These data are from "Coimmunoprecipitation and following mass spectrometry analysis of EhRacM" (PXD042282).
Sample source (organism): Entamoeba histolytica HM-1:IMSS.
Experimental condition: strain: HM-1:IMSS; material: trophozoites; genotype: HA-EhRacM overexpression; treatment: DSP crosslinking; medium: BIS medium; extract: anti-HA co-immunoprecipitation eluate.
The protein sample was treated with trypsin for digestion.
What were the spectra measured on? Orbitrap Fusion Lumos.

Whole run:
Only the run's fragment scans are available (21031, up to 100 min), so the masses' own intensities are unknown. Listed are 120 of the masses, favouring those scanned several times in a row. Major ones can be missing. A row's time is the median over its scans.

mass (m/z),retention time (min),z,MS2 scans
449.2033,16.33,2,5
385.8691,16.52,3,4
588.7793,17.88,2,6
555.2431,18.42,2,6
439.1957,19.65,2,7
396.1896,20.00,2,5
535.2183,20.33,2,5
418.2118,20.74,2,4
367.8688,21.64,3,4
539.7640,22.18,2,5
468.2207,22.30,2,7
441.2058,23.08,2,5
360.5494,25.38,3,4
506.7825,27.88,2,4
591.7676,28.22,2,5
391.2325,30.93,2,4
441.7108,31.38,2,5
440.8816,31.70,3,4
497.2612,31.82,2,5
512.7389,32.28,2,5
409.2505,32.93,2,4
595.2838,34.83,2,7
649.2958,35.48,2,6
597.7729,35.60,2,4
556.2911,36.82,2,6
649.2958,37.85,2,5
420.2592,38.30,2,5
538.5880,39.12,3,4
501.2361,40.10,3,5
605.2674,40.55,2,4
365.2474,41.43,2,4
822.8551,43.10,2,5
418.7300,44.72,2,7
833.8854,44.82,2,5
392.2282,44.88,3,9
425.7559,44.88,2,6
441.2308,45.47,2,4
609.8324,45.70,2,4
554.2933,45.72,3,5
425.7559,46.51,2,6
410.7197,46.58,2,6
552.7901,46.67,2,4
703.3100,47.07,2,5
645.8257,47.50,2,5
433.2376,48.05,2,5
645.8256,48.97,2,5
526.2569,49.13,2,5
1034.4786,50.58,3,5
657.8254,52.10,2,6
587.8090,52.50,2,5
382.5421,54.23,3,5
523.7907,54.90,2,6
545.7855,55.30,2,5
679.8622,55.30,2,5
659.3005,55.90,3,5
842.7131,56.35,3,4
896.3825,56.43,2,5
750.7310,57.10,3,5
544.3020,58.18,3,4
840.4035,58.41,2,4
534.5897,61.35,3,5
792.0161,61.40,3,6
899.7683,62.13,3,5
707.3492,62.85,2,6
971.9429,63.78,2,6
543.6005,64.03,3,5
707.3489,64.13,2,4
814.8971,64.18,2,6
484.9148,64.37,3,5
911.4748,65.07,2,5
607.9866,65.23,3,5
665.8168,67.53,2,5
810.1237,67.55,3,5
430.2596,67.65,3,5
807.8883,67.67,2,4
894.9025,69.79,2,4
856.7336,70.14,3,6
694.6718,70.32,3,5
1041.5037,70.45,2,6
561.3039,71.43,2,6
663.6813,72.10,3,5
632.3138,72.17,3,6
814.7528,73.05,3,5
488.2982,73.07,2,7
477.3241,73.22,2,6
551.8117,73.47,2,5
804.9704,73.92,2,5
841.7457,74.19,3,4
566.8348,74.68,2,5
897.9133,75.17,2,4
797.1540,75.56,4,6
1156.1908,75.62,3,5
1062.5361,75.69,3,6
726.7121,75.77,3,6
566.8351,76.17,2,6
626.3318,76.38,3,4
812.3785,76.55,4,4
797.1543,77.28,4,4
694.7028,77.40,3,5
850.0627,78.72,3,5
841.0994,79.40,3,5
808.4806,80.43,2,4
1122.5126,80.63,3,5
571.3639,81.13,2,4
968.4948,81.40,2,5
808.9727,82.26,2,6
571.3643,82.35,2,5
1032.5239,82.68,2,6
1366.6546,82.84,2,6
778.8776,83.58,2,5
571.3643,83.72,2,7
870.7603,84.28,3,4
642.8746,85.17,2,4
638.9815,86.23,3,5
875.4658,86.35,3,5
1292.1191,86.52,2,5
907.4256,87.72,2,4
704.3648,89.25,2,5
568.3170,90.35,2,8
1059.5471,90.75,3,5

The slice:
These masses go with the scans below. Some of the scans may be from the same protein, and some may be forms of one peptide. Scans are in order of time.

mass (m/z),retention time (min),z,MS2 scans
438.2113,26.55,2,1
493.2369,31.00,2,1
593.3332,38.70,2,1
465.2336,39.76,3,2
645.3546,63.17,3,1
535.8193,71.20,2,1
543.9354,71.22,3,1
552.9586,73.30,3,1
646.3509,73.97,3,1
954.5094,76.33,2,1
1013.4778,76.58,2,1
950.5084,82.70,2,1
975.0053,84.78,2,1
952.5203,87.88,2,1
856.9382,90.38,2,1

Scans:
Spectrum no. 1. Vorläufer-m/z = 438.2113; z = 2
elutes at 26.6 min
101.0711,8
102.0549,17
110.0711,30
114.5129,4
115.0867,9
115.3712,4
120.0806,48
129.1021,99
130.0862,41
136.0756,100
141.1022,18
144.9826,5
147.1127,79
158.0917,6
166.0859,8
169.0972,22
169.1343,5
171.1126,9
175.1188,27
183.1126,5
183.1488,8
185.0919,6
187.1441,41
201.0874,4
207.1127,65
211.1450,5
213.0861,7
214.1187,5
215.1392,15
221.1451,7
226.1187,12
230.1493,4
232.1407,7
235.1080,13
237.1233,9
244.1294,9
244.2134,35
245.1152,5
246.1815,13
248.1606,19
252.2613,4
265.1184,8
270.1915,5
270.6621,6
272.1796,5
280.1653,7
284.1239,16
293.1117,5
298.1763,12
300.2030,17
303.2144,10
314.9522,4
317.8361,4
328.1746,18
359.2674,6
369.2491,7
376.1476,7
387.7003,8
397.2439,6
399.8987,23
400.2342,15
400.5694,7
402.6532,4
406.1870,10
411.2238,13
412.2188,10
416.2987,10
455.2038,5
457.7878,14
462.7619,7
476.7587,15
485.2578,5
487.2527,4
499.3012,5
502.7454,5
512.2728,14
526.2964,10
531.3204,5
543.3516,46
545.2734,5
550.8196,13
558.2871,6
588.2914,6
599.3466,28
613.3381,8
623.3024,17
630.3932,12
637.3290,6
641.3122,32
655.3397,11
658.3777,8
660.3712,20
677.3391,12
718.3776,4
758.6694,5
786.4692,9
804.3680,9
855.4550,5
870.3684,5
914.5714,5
Assignments: 136.0756 [immonium Y] | 129.1021 [y1-H2O] | 147.1127 [y1] | 207.1127 [a2] | 130.0862 [y1-NH3] | 641.3122 [y5] | 248.1606 [y2] | 623.3024 [y5-H2O] | 102.0549 [immonium E] | 512.2728 [y4] | 411.2238 [y3] | 235.1080 [b2] | 230.1493 [y2-H2O]
Peptide: AYETYTK, firm
Source protein: Autophagocytosis protein, putative (EHI_194330, C4LZU7)

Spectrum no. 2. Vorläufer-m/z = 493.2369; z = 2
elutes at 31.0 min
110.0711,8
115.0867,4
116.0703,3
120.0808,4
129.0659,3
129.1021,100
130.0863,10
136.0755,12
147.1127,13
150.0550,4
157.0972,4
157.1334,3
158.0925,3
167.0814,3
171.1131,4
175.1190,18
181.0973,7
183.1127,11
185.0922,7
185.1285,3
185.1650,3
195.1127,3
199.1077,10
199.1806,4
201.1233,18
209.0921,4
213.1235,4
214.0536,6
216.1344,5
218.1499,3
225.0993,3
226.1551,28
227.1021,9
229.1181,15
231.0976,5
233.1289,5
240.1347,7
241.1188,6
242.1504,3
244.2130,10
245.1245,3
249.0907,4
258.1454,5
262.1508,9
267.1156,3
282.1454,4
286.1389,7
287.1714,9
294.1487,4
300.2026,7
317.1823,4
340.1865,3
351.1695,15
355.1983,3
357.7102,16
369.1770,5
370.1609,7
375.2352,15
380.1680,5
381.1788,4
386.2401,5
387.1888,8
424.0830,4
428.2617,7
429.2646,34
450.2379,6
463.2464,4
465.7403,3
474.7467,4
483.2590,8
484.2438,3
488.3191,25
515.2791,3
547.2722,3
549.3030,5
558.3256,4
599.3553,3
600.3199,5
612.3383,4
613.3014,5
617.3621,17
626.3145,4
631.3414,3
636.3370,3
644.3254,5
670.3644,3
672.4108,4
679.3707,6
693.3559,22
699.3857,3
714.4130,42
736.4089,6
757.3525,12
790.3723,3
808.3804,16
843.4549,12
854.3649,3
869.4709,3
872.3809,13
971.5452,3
Assignments: 129.1021 [y1-H2O] | 693.3559 [y7-CH4SO] | 201.1233 [a2] | 808.3804 [y8-CH4SO] | 229.1181 [b2] | 351.1695 [y3] | 872.3809 [y8] | 147.1127 [y1] | 757.3525 [y7] | 136.0755 [immonium Y] | 130.0863 [y1-NH3] | 287.1714 [y3-CH4SO] | 286.1389 [b3] | 450.2379 [y4] | 386.2401 [y4-CH4SO] | 258.1454 [a3] | 549.3030 [y5-CH4SO] | 613.3014 [y5] | 294.1487 [y2] | 636.3370 [y6-CH4SO] | 854.3649 [y8-H2O]
Peptide: LDGSYVGM[Oxidation]K, firm
Source protein: Importin alpha re-exporter, putative (EHI_111750, C4M573)

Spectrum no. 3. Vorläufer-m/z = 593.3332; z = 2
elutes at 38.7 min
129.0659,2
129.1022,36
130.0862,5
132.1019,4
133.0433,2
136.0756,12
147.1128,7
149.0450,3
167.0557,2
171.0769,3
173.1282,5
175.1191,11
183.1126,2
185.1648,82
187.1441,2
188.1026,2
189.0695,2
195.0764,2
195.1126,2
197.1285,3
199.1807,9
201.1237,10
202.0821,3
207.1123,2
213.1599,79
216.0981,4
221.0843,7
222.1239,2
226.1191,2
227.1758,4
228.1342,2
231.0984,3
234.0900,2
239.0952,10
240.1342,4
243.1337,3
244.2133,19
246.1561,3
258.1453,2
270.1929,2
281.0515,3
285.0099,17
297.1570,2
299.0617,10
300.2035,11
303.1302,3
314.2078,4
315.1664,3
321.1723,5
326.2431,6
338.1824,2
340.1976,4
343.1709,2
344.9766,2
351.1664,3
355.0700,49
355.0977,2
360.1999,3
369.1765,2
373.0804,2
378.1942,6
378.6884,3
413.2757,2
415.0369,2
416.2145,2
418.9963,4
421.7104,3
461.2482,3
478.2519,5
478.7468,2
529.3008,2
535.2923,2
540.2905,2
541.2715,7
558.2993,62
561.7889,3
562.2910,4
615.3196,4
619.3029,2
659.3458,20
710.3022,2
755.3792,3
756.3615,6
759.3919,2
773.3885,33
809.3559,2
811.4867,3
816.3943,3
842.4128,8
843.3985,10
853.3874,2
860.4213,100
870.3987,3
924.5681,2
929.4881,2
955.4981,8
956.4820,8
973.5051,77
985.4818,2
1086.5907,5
Assignments: 860.4213 [y8] | 185.1648 [a2] | 213.1599 [b2] | 973.5051 [y9] | 558.2993 [y5] | 773.3885 [y7] | 659.3458 [y6] | 175.1191 [y1] | 843.3985 [y8-NH3] | 201.1237 [internal-LS] | 199.1807 [internal-LL-CO] | 956.4820 [y9-NH3] | 842.4128 [y8-H2O] | 955.4981 [y9-H2O] | 541.2715 [y5-NH3] | 378.1942 [y7-H2O++] | 326.2431 [b3] | 756.3615 [y7-NH3] | 321.1723 [y6-H2O++] | 173.1282 [internal-LS-CO] | 1086.5907 [y10] | 478.2519 [y9-H2O++] | 216.0981 [internal-NT] | 314.2078 [internal-LLS] | 227.1758 [internal-LL] | 421.7104 [y8-H2O++] | 303.1302 [internal-SNT] | 755.3792 [y7-H2O] | 360.1999 [y3] | 315.1664 [internal-LSN] | 461.2482 [y4] | 378.6884 [y7-NH3++] | 202.0821 [internal-SN] | 246.1561 [y2] | 188.1026 [internal-NT-CO] | 416.2145 [internal-LSNT] | 478.7468 [y9-NH3++] | 343.1709 [y3-NH3] | 413.2757 [b4] | 183.1126 [internal-LS-H2O] | 297.1570 [internal-LSN-H2O] | 540.2905 [y5-H2O]
Peptide: VLLSNTPTNAR, firm
Source protein: Uncharacterized protein (EHI_029550, C4M7V6)

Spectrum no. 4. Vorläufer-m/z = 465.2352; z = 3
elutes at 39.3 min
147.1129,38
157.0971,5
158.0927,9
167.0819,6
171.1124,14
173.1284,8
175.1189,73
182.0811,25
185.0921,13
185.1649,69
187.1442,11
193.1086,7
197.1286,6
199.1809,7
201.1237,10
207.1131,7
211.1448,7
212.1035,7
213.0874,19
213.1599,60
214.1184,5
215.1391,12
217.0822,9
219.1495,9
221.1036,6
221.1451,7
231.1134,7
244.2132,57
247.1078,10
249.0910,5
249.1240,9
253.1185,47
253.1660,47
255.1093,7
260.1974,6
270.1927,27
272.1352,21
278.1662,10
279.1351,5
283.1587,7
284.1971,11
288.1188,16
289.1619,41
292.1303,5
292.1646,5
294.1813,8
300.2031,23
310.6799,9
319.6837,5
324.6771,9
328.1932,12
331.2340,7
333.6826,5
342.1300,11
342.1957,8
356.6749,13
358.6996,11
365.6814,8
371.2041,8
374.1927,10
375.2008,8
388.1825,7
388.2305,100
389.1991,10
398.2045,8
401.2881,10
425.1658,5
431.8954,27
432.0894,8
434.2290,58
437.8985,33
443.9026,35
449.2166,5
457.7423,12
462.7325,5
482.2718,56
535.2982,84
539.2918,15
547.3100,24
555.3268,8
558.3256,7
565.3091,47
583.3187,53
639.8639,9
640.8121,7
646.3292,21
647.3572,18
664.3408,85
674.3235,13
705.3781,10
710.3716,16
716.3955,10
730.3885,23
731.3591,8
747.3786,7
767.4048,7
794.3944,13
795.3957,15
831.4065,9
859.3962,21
Assignments: 388.2305 [y3] | 664.3408 [y5] | 535.2982 [y4] | 175.1189 [y1] | 482.2718 [b4] | 583.3187 [b5] | 565.3091 [b5-H2O] | 253.1660 [b2-NH3] | 289.1619 [y2] | 443.9026 [precursor-CH4SO+++] | 270.1927 [b2] | 646.3292 [y5-H2O] | 859.3962 [b7] | 272.1352 [y2-NH3] | 795.3957 [b7-CH4SO] | 356.6749 [b6-H2O++] | 831.4065 [a7] | 158.0927 [y1-NH3] | 365.6814 [b6++] | 555.3268 [a5] | 371.2041 [y3-NH3] | 640.8121 [y10++] | 283.1587 [b5-H2O++] | 747.3786 [y6-CH4SO] | 292.1646 [b5++]
Peptide: IRPDTM[Oxidation]EFVNR, firm
Source protein: Importin alpha re-exporter, putative (EHI_111750, C4M573)

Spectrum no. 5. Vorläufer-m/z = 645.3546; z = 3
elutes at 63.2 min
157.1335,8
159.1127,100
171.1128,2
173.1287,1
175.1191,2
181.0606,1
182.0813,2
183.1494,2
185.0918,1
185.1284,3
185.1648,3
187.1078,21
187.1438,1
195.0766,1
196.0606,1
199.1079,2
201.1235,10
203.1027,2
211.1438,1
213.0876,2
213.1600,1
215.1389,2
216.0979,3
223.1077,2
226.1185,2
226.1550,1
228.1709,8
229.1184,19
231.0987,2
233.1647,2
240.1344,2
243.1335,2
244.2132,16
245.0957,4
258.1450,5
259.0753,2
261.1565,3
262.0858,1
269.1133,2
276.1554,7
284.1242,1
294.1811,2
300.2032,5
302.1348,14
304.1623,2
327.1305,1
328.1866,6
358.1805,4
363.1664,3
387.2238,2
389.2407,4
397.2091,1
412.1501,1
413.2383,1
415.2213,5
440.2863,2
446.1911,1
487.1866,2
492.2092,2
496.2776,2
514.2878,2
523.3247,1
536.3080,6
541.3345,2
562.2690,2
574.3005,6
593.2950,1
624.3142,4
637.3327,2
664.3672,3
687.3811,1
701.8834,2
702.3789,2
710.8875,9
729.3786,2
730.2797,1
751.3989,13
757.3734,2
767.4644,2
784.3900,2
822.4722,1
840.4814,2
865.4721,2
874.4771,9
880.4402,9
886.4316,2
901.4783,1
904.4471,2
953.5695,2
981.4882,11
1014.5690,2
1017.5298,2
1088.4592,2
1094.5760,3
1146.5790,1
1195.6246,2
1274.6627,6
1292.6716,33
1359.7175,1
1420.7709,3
Assignments: 159.1127 [a2] | 1292.6716 [y11] | 187.1078 [b2] | 229.1184 [internal-DL] | 302.1348 [b3] | 751.3989 [y6] | 981.4882 [y8] | 201.1235 [internal-DL-CO] | 710.8875 [y12++] | 874.4771 [y15++] | 880.4402 [y7] | 228.1709 [internal-VK] | 276.1554 [y2] | 536.3080 [y4] | 328.1866 [internal-VDL] | 1274.6627 [y11-H2O] | 258.1450 [y2-H2O] | 415.2213 [b4] | 389.2407 [y3] | 1420.7709 [y12] | 1094.5760 [y9] | 185.1648 [internal-LV-CO] | 216.0979 [internal-SQ] | 363.1664 [internal-SQF] | 664.3672 [y5] | 514.2878 [b5] | 1195.6246 [y10] | 171.1128 [internal-PT-CO] | 865.4721 [y15-H2O++] | 231.0987 [internal-TE] | 203.1027 [internal-TE-CO] | 387.2238 [a4] | 702.3789 [y12-NH3++] | 440.2863 [internal-KPTL] | 840.4814 [b8] | 953.5695 [b9] | 213.0876 [internal-TE-H2O] | 243.1335 [internal-IE] | 492.2092 [internal-ESQF] | 701.8834 [y12-H2O++] | 215.1389 [internal-TL] | 496.2776 [b5-H2O] | 199.1079 [internal-PT] | 226.1550 [internal-KP] | 187.1438 [internal-TL-CO] | 284.1242 [b3-H2O] | 413.2383 [internal-PTLT] | 446.1911 [internal-TESQ] | 822.4722 [b8-H2O] | 397.2091 [b4-H2O] | 213.1600 [internal-LV]
Peptide: SVDLVKPTLTESQFIEK, firm
Source protein: Autophagocytosis protein, putative (EHI_194330, C4LZU7)
Another precursor seems to contribute: EM[Oxidation]LDVIPLGC[Carbamidomethyl]K, charge 2, m/z 645.82; its peaks: 574.3005 [y5] | 687.3811 [y6] | 901.4783 [y8] | 1014.5690 [y9]

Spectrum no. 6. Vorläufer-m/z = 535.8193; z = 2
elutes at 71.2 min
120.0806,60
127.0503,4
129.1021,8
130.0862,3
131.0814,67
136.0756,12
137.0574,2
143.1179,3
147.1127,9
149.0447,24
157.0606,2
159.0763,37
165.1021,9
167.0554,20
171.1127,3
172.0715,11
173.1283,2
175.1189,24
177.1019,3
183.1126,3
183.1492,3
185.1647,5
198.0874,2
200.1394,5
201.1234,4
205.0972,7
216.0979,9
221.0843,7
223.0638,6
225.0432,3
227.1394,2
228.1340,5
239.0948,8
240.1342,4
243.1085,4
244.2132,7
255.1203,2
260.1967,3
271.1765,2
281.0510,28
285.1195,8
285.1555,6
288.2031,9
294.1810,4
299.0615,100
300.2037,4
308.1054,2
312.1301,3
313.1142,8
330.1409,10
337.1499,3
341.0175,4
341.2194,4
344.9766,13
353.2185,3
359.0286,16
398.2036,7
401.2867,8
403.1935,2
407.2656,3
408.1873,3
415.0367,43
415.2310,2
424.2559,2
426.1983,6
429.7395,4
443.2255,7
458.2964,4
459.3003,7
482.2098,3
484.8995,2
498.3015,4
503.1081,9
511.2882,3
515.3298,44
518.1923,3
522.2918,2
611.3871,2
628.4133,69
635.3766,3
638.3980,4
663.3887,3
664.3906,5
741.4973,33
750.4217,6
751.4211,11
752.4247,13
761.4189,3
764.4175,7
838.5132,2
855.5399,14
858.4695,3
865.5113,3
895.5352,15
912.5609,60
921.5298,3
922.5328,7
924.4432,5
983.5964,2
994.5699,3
Assignments: 628.4133 [y5] | 131.0814 [a2] | 912.5609 [y8] | 515.3298 [y4] | 159.0763 [b2] | 741.4973 [y6] | 175.1189 [y1] | 895.5352 [y8-NH3] | 855.5399 [y7] | 172.0715 [internal-GN] | 330.1409 [b4] | 216.0979 [b3] | 288.2031 [y2] | 401.2867 [y3] | 313.1142 [b4-NH3] | 443.2255 [b5] | 285.1555 [internal-GNL] | 426.1983 [b5-NH3] | 228.1340 [internal-NL] | 200.1394 [internal-NL-CO] | 341.2194 [internal-NLL] | 243.1085 [internal-AGN] | 498.3015 [y4-NH3] | 312.1301 [b4-H2O] | 415.2310 [a5] | 271.1765 [y2-NH3] | 611.3871 [y5-NH3] | 983.5964 [y9] | 198.0874 [b3-H2O] | 838.5132 [y7-NH3]
Peptide: SAGNLLNLIR, firm
Source protein: Importin alpha re-exporter, putative (EHI_111750, C4M573)

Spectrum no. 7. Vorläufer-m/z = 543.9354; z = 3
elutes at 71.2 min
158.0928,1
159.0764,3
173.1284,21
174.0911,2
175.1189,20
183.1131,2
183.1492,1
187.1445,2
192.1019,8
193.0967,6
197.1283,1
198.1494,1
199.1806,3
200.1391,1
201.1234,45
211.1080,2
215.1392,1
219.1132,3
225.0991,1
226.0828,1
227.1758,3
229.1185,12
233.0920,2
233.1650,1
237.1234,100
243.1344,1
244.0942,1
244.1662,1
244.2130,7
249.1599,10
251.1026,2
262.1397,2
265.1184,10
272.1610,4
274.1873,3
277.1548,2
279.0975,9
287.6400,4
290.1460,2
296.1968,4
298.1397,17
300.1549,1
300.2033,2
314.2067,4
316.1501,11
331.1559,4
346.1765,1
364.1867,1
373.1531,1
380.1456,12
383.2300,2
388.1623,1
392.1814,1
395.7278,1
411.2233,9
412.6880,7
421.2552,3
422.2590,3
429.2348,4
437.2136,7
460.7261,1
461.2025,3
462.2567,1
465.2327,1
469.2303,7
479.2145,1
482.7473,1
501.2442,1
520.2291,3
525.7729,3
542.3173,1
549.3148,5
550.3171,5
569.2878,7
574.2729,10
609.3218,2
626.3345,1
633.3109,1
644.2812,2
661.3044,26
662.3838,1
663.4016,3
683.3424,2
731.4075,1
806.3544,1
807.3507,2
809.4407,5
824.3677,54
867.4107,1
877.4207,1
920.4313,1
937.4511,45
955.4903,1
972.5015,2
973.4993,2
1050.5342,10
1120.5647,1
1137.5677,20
Assignments: 237.1234 [a2] | 824.3677 [y6] | 201.1234 [internal-IS] | 937.4511 [y7] | 661.3044 [y5] | 173.1284 [internal-IS-CO] | 175.1189 [y1] | 1137.5677 [y9] | 298.1397 [internal-DIS-H2O] | 380.1456 [b3] | 229.1185 [internal-DI] | 316.1501 [internal-DIS] | 249.1599 [internal-IY-CO] | 265.1184 [b2] | 574.2729 [y4] | 1050.5342 [y8] | 279.0975 [internal-YD] | 469.2303 [y7++] | 437.2136 [y3] | 569.2878 [y9++] | 412.6880 [y6++] | 331.1559 [y5++] | 296.1968 [internal-ISI-H2O] | 429.2348 [internal-DISI] | 314.2067 [internal-ISI] | 287.6400 [y4++] | 199.1806 [internal-II-CO] | 219.1132 [y3++] | 227.1758 [internal-II] | 525.7729 [y8++] | 290.1460 [y2] | 683.3424 [y11++] | 183.1131 [internal-IS-H2O] | 251.1026 [internal-YS] | 644.2812 [y5-NH3] | 277.1548 [internal-IY] | 233.0920 [internal-YS-H2O] | 225.0991 [internal-SH] | 920.4313 [y7-NH3] | 158.0928 [y1-NH3] | 364.1867 [internal-IYS] | 392.1814 [internal-YDI] | 806.3544 [y6-H2O] | 346.1765 [internal-IYS-H2O] | 479.2145 [internal-YDIS] | 501.2442 [internal-IYSH] | 388.1623 [internal-YSH]
Peptide: TYDISIIYSHFDR, firm
Source protein: Autophagocytosis protein, putative (EHI_194330, C4LZU7)

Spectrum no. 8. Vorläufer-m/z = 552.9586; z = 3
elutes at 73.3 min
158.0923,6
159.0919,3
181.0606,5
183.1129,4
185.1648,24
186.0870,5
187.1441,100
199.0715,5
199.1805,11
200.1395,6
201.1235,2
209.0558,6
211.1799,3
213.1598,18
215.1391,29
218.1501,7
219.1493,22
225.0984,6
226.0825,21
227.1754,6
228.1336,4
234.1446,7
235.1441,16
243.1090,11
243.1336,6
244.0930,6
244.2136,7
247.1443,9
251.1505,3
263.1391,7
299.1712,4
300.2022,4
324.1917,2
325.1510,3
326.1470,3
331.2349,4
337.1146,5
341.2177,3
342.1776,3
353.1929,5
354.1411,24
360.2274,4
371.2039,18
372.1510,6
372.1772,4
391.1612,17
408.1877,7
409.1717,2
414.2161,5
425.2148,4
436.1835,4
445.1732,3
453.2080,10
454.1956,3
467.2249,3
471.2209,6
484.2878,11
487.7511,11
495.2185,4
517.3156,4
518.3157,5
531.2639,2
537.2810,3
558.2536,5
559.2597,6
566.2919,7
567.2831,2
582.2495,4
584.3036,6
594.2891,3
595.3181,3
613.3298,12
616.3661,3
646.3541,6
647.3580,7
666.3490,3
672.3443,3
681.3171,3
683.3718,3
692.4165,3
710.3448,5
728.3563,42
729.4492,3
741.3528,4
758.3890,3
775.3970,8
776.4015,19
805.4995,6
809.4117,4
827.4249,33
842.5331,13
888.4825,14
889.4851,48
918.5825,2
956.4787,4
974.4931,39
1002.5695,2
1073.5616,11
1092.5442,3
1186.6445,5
Assignments: 728.3563 [y6] | 974.4931 [y8] | 827.4249 [y7] | 354.1411 [b3-H2O] | 226.0825 [b2-H2O] | 371.2039 [y3] | 613.3298 [y5] | 1073.5616 [y9] | 484.2878 [y4] | 487.7511 [y8++] | 453.2080 [b4-H2O] | 234.1446 [y2] | 566.2919 [b5-H2O] | 372.1510 [b3] | 244.0930 [b2] | 471.2209 [b4] | 584.3036 [b5] | 353.1929 [y3-H2O] | 710.3448 [y6-H2O] | 414.2161 [y7++] | 1186.6445 [y10] | 495.2185 [internal-DELH] | 956.4787 [y8-H2O] | 360.2274 [internal-LVF] | 809.4117 [y7-H2O] | 342.1776 [internal-NQV] | 537.2810 [y9++] | 341.2177 [internal-QVL] | 595.3181 [y5-H2O] | 467.2249 [internal-ELHS] | 683.3718 [b6] | 666.3490 [b6-NH3] | 454.1956 [b4-NH3]
Peptide: ENQVLVFVDELHSK, firm
Source protein: Uncharacterized protein (EHI_029550, C4M7V6)
Another precursor seems to contribute: TLLEEWIAK, charge 2, m/z 551.81; its peaks: 215.1391 [b2] | 218.1501 [y2] | 331.2349 [y3] | 517.3156 [y4] | 646.3541 [y5] | 775.3970 [y6] | 888.4825 [y7]

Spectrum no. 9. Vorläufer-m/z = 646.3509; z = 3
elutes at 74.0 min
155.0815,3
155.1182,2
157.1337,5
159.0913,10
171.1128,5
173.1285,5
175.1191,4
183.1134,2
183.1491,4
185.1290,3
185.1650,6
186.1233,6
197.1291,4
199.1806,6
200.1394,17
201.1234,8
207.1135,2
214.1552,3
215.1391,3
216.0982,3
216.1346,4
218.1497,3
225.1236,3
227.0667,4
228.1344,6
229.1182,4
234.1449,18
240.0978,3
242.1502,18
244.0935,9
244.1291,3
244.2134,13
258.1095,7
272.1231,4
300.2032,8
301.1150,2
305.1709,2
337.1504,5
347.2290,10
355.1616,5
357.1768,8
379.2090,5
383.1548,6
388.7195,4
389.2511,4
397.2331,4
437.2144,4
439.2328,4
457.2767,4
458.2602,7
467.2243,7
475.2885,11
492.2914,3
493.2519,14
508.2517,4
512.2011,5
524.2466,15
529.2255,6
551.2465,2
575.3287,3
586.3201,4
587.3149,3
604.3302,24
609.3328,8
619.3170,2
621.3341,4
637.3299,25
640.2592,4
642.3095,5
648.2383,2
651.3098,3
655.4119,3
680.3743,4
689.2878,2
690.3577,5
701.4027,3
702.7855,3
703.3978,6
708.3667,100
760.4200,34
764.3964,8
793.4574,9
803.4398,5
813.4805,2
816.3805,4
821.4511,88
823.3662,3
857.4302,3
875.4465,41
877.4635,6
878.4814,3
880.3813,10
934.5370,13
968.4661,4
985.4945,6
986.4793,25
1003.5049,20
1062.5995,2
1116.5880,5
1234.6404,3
Assignments: 708.3667 [b7] | 821.4511 [b8] | 875.4465 [y8] | 760.4200 [y7] | 986.4793 [y9-NH3] | 637.3299 [b6] | 604.3302 [y5] | 1003.5049 [y9] | 234.1449 [y2] | 242.1502 [internal-IQ] | 524.2466 [b5] | 493.2519 [y9-H2O++] | 934.5370 [b9] | 475.2885 [y4] | 347.2290 [y3] | 244.0935 [internal-QD] | 793.4574 [a8] | 201.1234 [b2] | 357.1768 [internal-IQD] | 609.3328 [a6] | 458.2602 [y4-NH3] | 467.2243 [b4] | 258.1095 [internal-EQ] | 985.4945 [y9-H2O] | 703.3978 [y6] | 803.4398 [b8-H2O] | 173.1285 [a2] | 1116.5880 [y10] | 690.3577 [b7-H2O] | 157.1337 [internal-IA-CO] | 171.1128 [internal-GI] | 379.2090 [internal-HGIA] | 216.1346 [y2-H2O] | 229.1182 [internal-VE] | 586.3201 [y5-H2O] | 439.2328 [a4] | 680.3743 [a7] | 457.2767 [y4-H2O] | 272.1231 [internal-DGV] | 437.2144 [internal-IEHG] | 216.0982 [internal-QD-CO] | 857.4302 [y8-H2O] | 214.1552 [internal-IQ-CO] | 240.0978 [internal-EQ-H2O] | 1234.6404 [b12] | 185.1290 [internal-IA] | 619.3170 [b6-H2O] | 183.1134 [b2-H2O] | 301.1150 [internal-QDG] | 1062.5995 [b10]
Peptide: SIEHGIAIIQDGVEQLSK, firm
Source protein: Uncharacterized protein (EHI_029550, C4M7V6)

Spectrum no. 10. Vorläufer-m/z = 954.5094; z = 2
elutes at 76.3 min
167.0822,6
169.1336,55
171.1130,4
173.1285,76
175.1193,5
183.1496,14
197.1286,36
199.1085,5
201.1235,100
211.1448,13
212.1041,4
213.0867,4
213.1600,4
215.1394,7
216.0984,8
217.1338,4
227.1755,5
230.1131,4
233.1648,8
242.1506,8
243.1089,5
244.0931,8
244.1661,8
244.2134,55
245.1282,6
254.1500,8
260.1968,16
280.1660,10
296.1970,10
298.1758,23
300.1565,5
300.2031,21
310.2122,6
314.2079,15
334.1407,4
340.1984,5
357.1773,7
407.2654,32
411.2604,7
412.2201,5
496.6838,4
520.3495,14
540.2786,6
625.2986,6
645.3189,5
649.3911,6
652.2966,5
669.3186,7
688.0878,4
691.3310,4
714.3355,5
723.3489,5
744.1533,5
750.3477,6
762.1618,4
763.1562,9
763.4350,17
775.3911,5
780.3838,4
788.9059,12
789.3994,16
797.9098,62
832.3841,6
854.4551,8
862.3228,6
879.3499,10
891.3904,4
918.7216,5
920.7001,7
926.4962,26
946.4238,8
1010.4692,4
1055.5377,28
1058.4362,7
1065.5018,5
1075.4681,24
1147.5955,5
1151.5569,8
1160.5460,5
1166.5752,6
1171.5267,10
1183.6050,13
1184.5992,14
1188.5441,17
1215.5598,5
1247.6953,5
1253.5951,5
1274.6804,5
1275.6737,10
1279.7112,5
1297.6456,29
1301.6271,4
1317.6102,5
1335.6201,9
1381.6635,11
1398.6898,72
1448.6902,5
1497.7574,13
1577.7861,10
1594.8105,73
Assignments: 201.1235 [b2] | 173.1285 [a2] | 1594.8105 [y13] | 1398.6898 [y11] | 797.9098 [y13++] | 169.1336 [internal-PV-CO] | 197.1286 [internal-PV] | 407.2654 [y3] | 1297.6456 [y10] | 1055.5377 [y8] | 926.4962 [y7] | 298.1758 [internal-PVT] | 763.4350 [y6] | 260.1968 [y2] | 789.3994 [y13-NH3++] | 314.2079 [b3] | 520.3495 [y4] | 1184.5992 [y9 isotope] | 183.1496 [internal-LP-CO] | 1183.6050 [y9] | 1497.7574 [y12] | 211.1448 [internal-LP] | 788.9059 [y13-H2O++] | 1381.6635 [y11-NH3] | 280.1660 [internal-PVT-H2O] | 1577.7861 [y13-NH3] | 296.1970 [b3-H2O] | 216.0984 [internal-TN] | 244.0931 [internal-NE] | 854.4551 [y14++] | 411.2604 [b4] | 669.3186 [internal-PVTNQE] | 357.1773 [internal-NEI] | 1166.5752 [y9-NH3] | 310.2122 [internal-LPV] | 540.2786 [internal-PVTNQ] | 649.3911 [y5] | 412.2201 [internal-PVTN] | 227.1755 [internal-IL] | 243.1089 [internal-NQ] | 691.3310 [y11-NH3++]
Peptide: SILPVTNQEYNEIFIK, firm
Source protein: Importin alpha re-exporter, putative (EHI_111750, C4M573)

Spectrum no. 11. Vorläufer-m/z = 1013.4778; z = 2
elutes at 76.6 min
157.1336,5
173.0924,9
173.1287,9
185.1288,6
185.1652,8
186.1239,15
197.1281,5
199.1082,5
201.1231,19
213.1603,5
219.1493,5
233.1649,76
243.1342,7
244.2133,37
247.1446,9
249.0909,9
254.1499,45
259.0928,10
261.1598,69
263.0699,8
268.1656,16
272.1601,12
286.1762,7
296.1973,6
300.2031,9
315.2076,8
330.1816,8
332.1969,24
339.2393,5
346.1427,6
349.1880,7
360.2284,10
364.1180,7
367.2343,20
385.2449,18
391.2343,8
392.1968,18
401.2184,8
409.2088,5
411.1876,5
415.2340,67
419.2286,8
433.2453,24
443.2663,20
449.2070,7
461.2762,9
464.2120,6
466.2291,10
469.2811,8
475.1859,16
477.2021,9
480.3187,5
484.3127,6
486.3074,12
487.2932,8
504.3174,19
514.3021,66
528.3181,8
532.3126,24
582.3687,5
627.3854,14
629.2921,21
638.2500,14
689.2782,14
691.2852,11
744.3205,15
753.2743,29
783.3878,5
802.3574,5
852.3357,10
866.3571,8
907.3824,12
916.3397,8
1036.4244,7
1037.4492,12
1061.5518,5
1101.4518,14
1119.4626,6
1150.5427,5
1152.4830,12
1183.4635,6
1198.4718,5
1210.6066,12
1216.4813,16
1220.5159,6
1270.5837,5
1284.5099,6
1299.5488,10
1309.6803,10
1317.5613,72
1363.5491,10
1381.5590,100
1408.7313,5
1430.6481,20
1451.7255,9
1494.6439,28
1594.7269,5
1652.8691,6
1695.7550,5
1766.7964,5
Assignments: 1381.5590 [y11] | 233.1649 [a2] | 1317.5613 [y11-CH4SO] | 261.1598 [b2] | 415.2340 [b4-H2O] | 514.3021 [b5-H2O] | 254.1499 [internal-ATV-H2O] | 753.2743 [internal-PTM[Oxidation]EYD] | 1494.6439 [y12] | 332.1969 [b3] | 433.2453 [b4] | 532.3126 [b5] | 629.2921 [y5] | 1430.6481 [y12-CH4SO] | 201.1231 [internal-TV] | 504.3174 [a5] | 385.2449 [internal-LATV] | 475.1859 [internal-PTM[Oxidation]E] | 268.1656 [internal-LAT-H2O] | 744.3205 [y6] | 186.1239 [internal-GK] | 627.3854 [b6-H2O] | 638.2500 [internal-PTM[Oxidation]EY] | 272.1601 [internal-ATV] | 907.3824 [y7] | 691.2852 [y11++] | 1363.5491 [y11-H2O] | 466.2291 [y4] | 173.0924 [internal-AT] | 249.0909 [internal-TM[Oxidation]] | 173.1287 [internal-TV-CO] | 185.1652 [internal-VI-CO] | 286.1762 [internal-LAT] | 1036.4244 [y8] | 449.2070 [y4-NH3] | 349.1880 [internal-YGK] | 1284.5099 [y10] | 1183.4635 [y9] | 346.1427 [internal-PTM[Oxidation]] | 1119.4626 [y9-CH4SO] | 464.2120 [internal-DYGK] | 185.1288 [internal-LA] | 1220.5159 [y10-CH4SO] | 409.2088 [y3] | 213.1603 [internal-VI] | 199.1082 [internal-PT] | 157.1336 [internal-LA-CO]
Peptide: FLATVIPTM[Oxidation]EYDYGKDF, firm
Source protein: Autophagocytosis protein, putative (EHI_194330, C4LZU7)

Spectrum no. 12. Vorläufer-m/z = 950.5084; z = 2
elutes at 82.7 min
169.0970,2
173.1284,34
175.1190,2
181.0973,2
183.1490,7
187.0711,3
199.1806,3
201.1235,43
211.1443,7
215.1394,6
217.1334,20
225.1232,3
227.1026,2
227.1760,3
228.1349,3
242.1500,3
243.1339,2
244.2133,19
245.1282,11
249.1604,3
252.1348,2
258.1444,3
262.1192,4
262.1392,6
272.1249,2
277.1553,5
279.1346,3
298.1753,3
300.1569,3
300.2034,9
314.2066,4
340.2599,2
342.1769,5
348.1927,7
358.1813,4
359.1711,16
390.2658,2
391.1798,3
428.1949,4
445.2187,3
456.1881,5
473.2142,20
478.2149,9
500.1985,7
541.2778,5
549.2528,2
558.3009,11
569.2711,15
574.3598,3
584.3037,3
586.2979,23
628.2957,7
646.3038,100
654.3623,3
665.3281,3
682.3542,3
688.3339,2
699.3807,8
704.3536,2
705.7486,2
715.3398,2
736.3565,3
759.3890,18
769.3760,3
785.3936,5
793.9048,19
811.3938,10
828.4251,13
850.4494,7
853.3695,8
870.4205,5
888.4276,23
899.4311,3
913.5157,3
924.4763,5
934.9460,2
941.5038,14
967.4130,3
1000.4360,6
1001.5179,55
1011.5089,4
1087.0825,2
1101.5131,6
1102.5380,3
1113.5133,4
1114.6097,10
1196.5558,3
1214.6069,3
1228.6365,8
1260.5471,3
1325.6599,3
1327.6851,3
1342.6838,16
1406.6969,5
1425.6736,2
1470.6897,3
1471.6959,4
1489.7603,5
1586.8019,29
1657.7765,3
Assignments: 646.3038 [y6] | 1001.5179 [y9] | 201.1235 [b2] | 173.1284 [a2] | 1586.8019 [y14] | 586.2979 [internal-PFNNI] | 888.4276 [y8] | 473.2142 [internal-PFNN] | 217.1334 [internal-PF-CO] | 793.9048 [y14++] | 759.3890 [y7] | 1342.6838 [y12] | 359.1711 [internal-PFN] | 941.5038 [precursor-H2O++] | 245.1282 [internal-PF] | 1114.6097 [y10] | 478.2149 [y4] | 699.3807 [internal-PFNNII] | 1228.6365 [y11] | 850.4494 [y15++] | 211.1443 [internal-IP] | 500.1985 [internal-PASED] | 183.1490 [internal-IP-CO] | 628.2957 [y6-H2O] | 262.1392 [y2] | 215.1394 [internal-IE-CO] | 870.4205 [y8-H2O] | 342.1769 [internal-NNI] | 1489.7603 [y13] | 785.3936 [y14-NH3++] | 314.2066 [b3] | 262.1192 [internal-FN] | 199.1806 [internal-II-CO] | 1325.6599 [y12-NH3] | 391.1798 [y3] | 654.3623 [b6-H2O] | 227.1760 [internal-II] | 225.1232 [internal-IE-H2O] | 228.1349 [internal-NI] | 243.1339 [internal-IE] | 549.2528 [y5] | 169.0970 [internal-PA]
Peptide: SIIPFNNIIEIPASEDK, firm
Source protein: Uncharacterized protein (EHI_029550, C4M7V6)

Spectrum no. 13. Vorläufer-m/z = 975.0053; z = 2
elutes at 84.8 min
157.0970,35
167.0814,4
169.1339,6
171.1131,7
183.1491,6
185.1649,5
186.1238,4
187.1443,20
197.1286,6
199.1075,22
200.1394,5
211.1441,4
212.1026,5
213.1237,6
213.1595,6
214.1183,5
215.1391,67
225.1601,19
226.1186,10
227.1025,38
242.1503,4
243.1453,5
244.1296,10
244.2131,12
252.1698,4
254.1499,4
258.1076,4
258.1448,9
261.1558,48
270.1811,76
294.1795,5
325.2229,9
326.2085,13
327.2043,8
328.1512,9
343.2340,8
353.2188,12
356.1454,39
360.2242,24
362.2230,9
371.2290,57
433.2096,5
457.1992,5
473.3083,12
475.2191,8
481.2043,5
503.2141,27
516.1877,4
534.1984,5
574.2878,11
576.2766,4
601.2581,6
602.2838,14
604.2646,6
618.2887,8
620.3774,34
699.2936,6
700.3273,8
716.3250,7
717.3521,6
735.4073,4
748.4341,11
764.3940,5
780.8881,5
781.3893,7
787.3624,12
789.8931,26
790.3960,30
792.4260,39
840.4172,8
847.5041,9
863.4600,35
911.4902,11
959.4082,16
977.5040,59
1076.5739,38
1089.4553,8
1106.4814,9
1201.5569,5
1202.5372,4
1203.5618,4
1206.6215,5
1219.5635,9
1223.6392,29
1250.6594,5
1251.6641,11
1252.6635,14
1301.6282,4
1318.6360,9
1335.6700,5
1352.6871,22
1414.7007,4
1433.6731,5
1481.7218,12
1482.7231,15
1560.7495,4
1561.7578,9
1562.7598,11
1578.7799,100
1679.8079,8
Assignments: 1578.7799 [y14] | 270.1811 [b3] | 215.1391 [internal-LT] | 977.5040 [y9] | 371.2290 [b4] | 261.1558 [y2] | 356.1454 [internal-PEE] | 792.4260 [y7] | 227.1025 [internal-PE] | 1076.5739 [y10] | 157.0970 [b2] | 863.4600 [y8] | 620.3774 [y5] | 790.3960 [y14++ isotope] | 1223.6392 [y11] | 503.2141 [internal-PEEF] | 789.8931 [y14++] | 360.2242 [y3] | 1352.6871 [y12] | 199.1075 [internal-TP] | 187.1443 [internal-LT-CO] | 1482.7231 [y13 isotope] | 602.2838 [internal-PEEFV] | 353.2188 [b4-H2O] | 473.3083 [y4] | 1481.7218 [y13] | 1562.7598 [y14-NH3 isotope] | 244.1296 [y2-NH3] | 328.1512 [internal-TPE] | 1561.7578 [y14-NH3] | 343.2340 [a4] | 327.2043 [internal-LVN] | 840.4172 [y15++] | 716.3250 [internal-PEEFVN] | 171.1131 [internal-TP-CO] | 781.3893 [y14-H2O++ isotope] | 213.1595 [internal-VL] | 197.1286 [internal-LT-H2O] | 1206.6215 [y11-NH3] | 185.1649 [internal-VL-CO] | 1335.6700 [y12-NH3] | 214.1183 [internal-VN] | 433.2096 [internal-GDFL] | 243.1453 [y2-H2O] | 780.8881 [y14-H2O++] | 186.1238 [internal-VN-CO] | 735.4073 [y6] | 252.1698 [b3-H2O]
Peptide: GVLTPEEFVNAGDFLVNK, firm
Source protein: Autophagocytosis protein, putative (EHI_194330, C4LZU7)

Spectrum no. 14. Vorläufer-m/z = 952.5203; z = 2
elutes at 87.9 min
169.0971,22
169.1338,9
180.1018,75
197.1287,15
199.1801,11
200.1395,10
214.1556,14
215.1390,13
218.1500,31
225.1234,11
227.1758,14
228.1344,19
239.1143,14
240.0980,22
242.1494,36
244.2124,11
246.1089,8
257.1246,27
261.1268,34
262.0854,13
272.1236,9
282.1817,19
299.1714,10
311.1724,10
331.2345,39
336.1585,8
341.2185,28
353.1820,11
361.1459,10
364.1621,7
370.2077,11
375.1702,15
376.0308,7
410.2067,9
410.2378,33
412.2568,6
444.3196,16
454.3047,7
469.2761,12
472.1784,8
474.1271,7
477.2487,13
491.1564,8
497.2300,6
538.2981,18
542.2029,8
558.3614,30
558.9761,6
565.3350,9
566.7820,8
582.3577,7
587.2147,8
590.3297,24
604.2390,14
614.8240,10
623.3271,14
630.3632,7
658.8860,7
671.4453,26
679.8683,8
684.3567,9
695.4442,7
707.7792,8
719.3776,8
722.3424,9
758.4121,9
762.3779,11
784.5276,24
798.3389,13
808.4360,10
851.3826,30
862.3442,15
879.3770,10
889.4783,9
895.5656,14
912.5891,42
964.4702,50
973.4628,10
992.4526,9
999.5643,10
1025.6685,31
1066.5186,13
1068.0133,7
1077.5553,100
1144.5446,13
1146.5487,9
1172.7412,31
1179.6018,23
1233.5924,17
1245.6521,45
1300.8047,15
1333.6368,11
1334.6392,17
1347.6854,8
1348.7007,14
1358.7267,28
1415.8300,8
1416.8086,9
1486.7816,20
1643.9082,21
Assignments: 912.5891 [y8] | 331.2345 [y3] | 261.1268 [b2] | 1025.6685 [y9] | 218.1500 [y2] | 1172.7412 [y10] | 558.3614 [y5] | 341.2185 [internal-IIN] | 671.4453 [y6] | 784.5276 [y7] | 1643.9082 [y14] | 1233.5924 [b10] | 444.3196 [y4] | 1300.8047 [y11] | 375.1702 [b3] | 197.1287 [b2-CH4SO] | 862.3442 [b7-NH3] | 895.5656 [y8-NH3] | 604.2390 [b5] | 469.2761 [internal-QIIN] | 311.1724 [b3-CH4SO] | 200.1395 [y2-H2O] | 992.4526 [b8] | 472.1784 [internal-NNDQ] | 587.2147 [b5-NH3] | 1415.8300 [y12] | 491.1564 [internal-M[Oxidation]NND] | 454.3047 [internal-IINI] | 412.2568 [internal-NIIA]
Peptide: IM[Oxidation]NNDQFIQIINIIAK, firm
Source protein: Importin alpha re-exporter, putative (EHI_111750, C4M573)

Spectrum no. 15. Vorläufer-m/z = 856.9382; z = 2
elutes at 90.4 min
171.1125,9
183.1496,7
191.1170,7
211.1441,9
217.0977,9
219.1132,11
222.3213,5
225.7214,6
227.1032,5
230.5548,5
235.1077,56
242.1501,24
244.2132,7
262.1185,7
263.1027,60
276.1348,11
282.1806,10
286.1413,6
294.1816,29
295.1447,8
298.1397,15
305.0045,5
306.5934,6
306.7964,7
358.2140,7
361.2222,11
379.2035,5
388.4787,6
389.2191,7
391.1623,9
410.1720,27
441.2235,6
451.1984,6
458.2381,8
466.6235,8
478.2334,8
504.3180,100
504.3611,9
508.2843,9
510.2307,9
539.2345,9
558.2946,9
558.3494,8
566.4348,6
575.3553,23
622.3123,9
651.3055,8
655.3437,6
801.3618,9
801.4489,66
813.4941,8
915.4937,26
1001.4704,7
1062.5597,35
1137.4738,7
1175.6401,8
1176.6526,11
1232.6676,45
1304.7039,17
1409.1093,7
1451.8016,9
Assignments: 504.3180 [y4] | 801.4489 [y7] | 263.1027 [b2] | 235.1077 [a2] | 1232.6676 [y11] | 1062.5597 [y9] | 294.1816 [y2] | 410.1720 [b3] | 915.4937 [y8] | 242.1501 [internal-AGL] | 575.3553 [y5] | 298.1397 [internal-PEA] | 219.1132 [internal-FA] | 1176.6526 [y10 isotope] | 276.1348 [internal-FAG] | 282.1806 [internal-API] | 211.1441 [internal-PI] | 171.1125 [internal-GL] | 295.1447 [internal-FF] | 1175.6401 [y10] | 389.2191 [internal-FAGL] | 191.1170 [internal-FA-CO] | 262.1185 [internal-FN] | 358.2140 [internal-PIF] | 183.1496 [internal-PI-CO] | 655.3437 [internal-PEAPIF] | 227.1032 [internal-PE]
Peptide: DFFAGLFNPEAPIFK, firm
Source protein: Sulfotransferase (EHI_031640, C4MBA2)

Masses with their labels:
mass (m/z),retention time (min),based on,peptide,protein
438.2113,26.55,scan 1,AYETYTK,"Autophagocytosis protein, putative (C4LZU7)"
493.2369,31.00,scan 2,LDGSYVGM[Oxidation]K,"Importin alpha re-exporter, putative (C4M573)"
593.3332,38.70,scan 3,VLLSNTPTNAR,Uncharacterized protein (C4M7V6)
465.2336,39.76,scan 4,IRPDTM[Oxidation]EFVNR,"Importin alpha re-exporter, putative (C4M573)"
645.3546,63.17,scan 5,SVDLVKPTLTESQFIEK,"Autophagocytosis protein, putative (C4LZU7)"
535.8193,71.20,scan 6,SAGNLLNLIR,"Importin alpha re-exporter, putative (C4M573)"
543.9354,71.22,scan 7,TYDISIIYSHFDR,"Autophagocytosis protein, putative (C4LZU7)"
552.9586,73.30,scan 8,ENQVLVFVDELHSK,Uncharacterized protein (C4M7V6)
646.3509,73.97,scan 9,SIEHGIAIIQDGVEQLSK,Uncharacterized protein (C4M7V6)
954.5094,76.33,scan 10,SILPVTNQEYNEIFIK,"Importin alpha re-exporter, putative (C4M573)"
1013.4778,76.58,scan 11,FLATVIPTM[Oxidation]EYDYGKDF,"Autophagocytosis protein, putative (C4LZU7)"
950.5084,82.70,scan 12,SIIPFNNIIEIPASEDK,Uncharacterized protein (C4M7V6)
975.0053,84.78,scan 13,GVLTPEEFVNAGDFLVNK,"Autophagocytosis protein, putative (C4LZU7)"
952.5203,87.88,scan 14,IM[Oxidation]NNDQFIQIINIIAK,"Importin alpha re-exporter, putative (C4M573)"
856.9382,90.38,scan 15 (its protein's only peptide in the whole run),DFFAGLFNPEAPIFK,Sulfotransferase (C4MBA2) (rests on one peptide)

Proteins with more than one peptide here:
- Scans 1, 5, 7, 11 and 13: 5 peptides of Autophagocytosis protein, putative (EHI_194330, C4LZU7). These scans cover residues 11-52, 156-168 and 252-268 of its 268 residues.
- Scans 2, 4, 6, 10 and 14: 5 peptides of Importin alpha re-exporter, putative (EHI_111750, C4M573). These scans cover residues 302-317, 351-360, 362-372, 441-456 and 569-577 of its 889 residues.
- Scans 3, 8, 9 and 12: 4 peptides of Uncharacterized protein (EHI_029550, C4M7V6). These scans cover residues 38-55, 84-100, 177-187 and 246-259 of its 284 residues.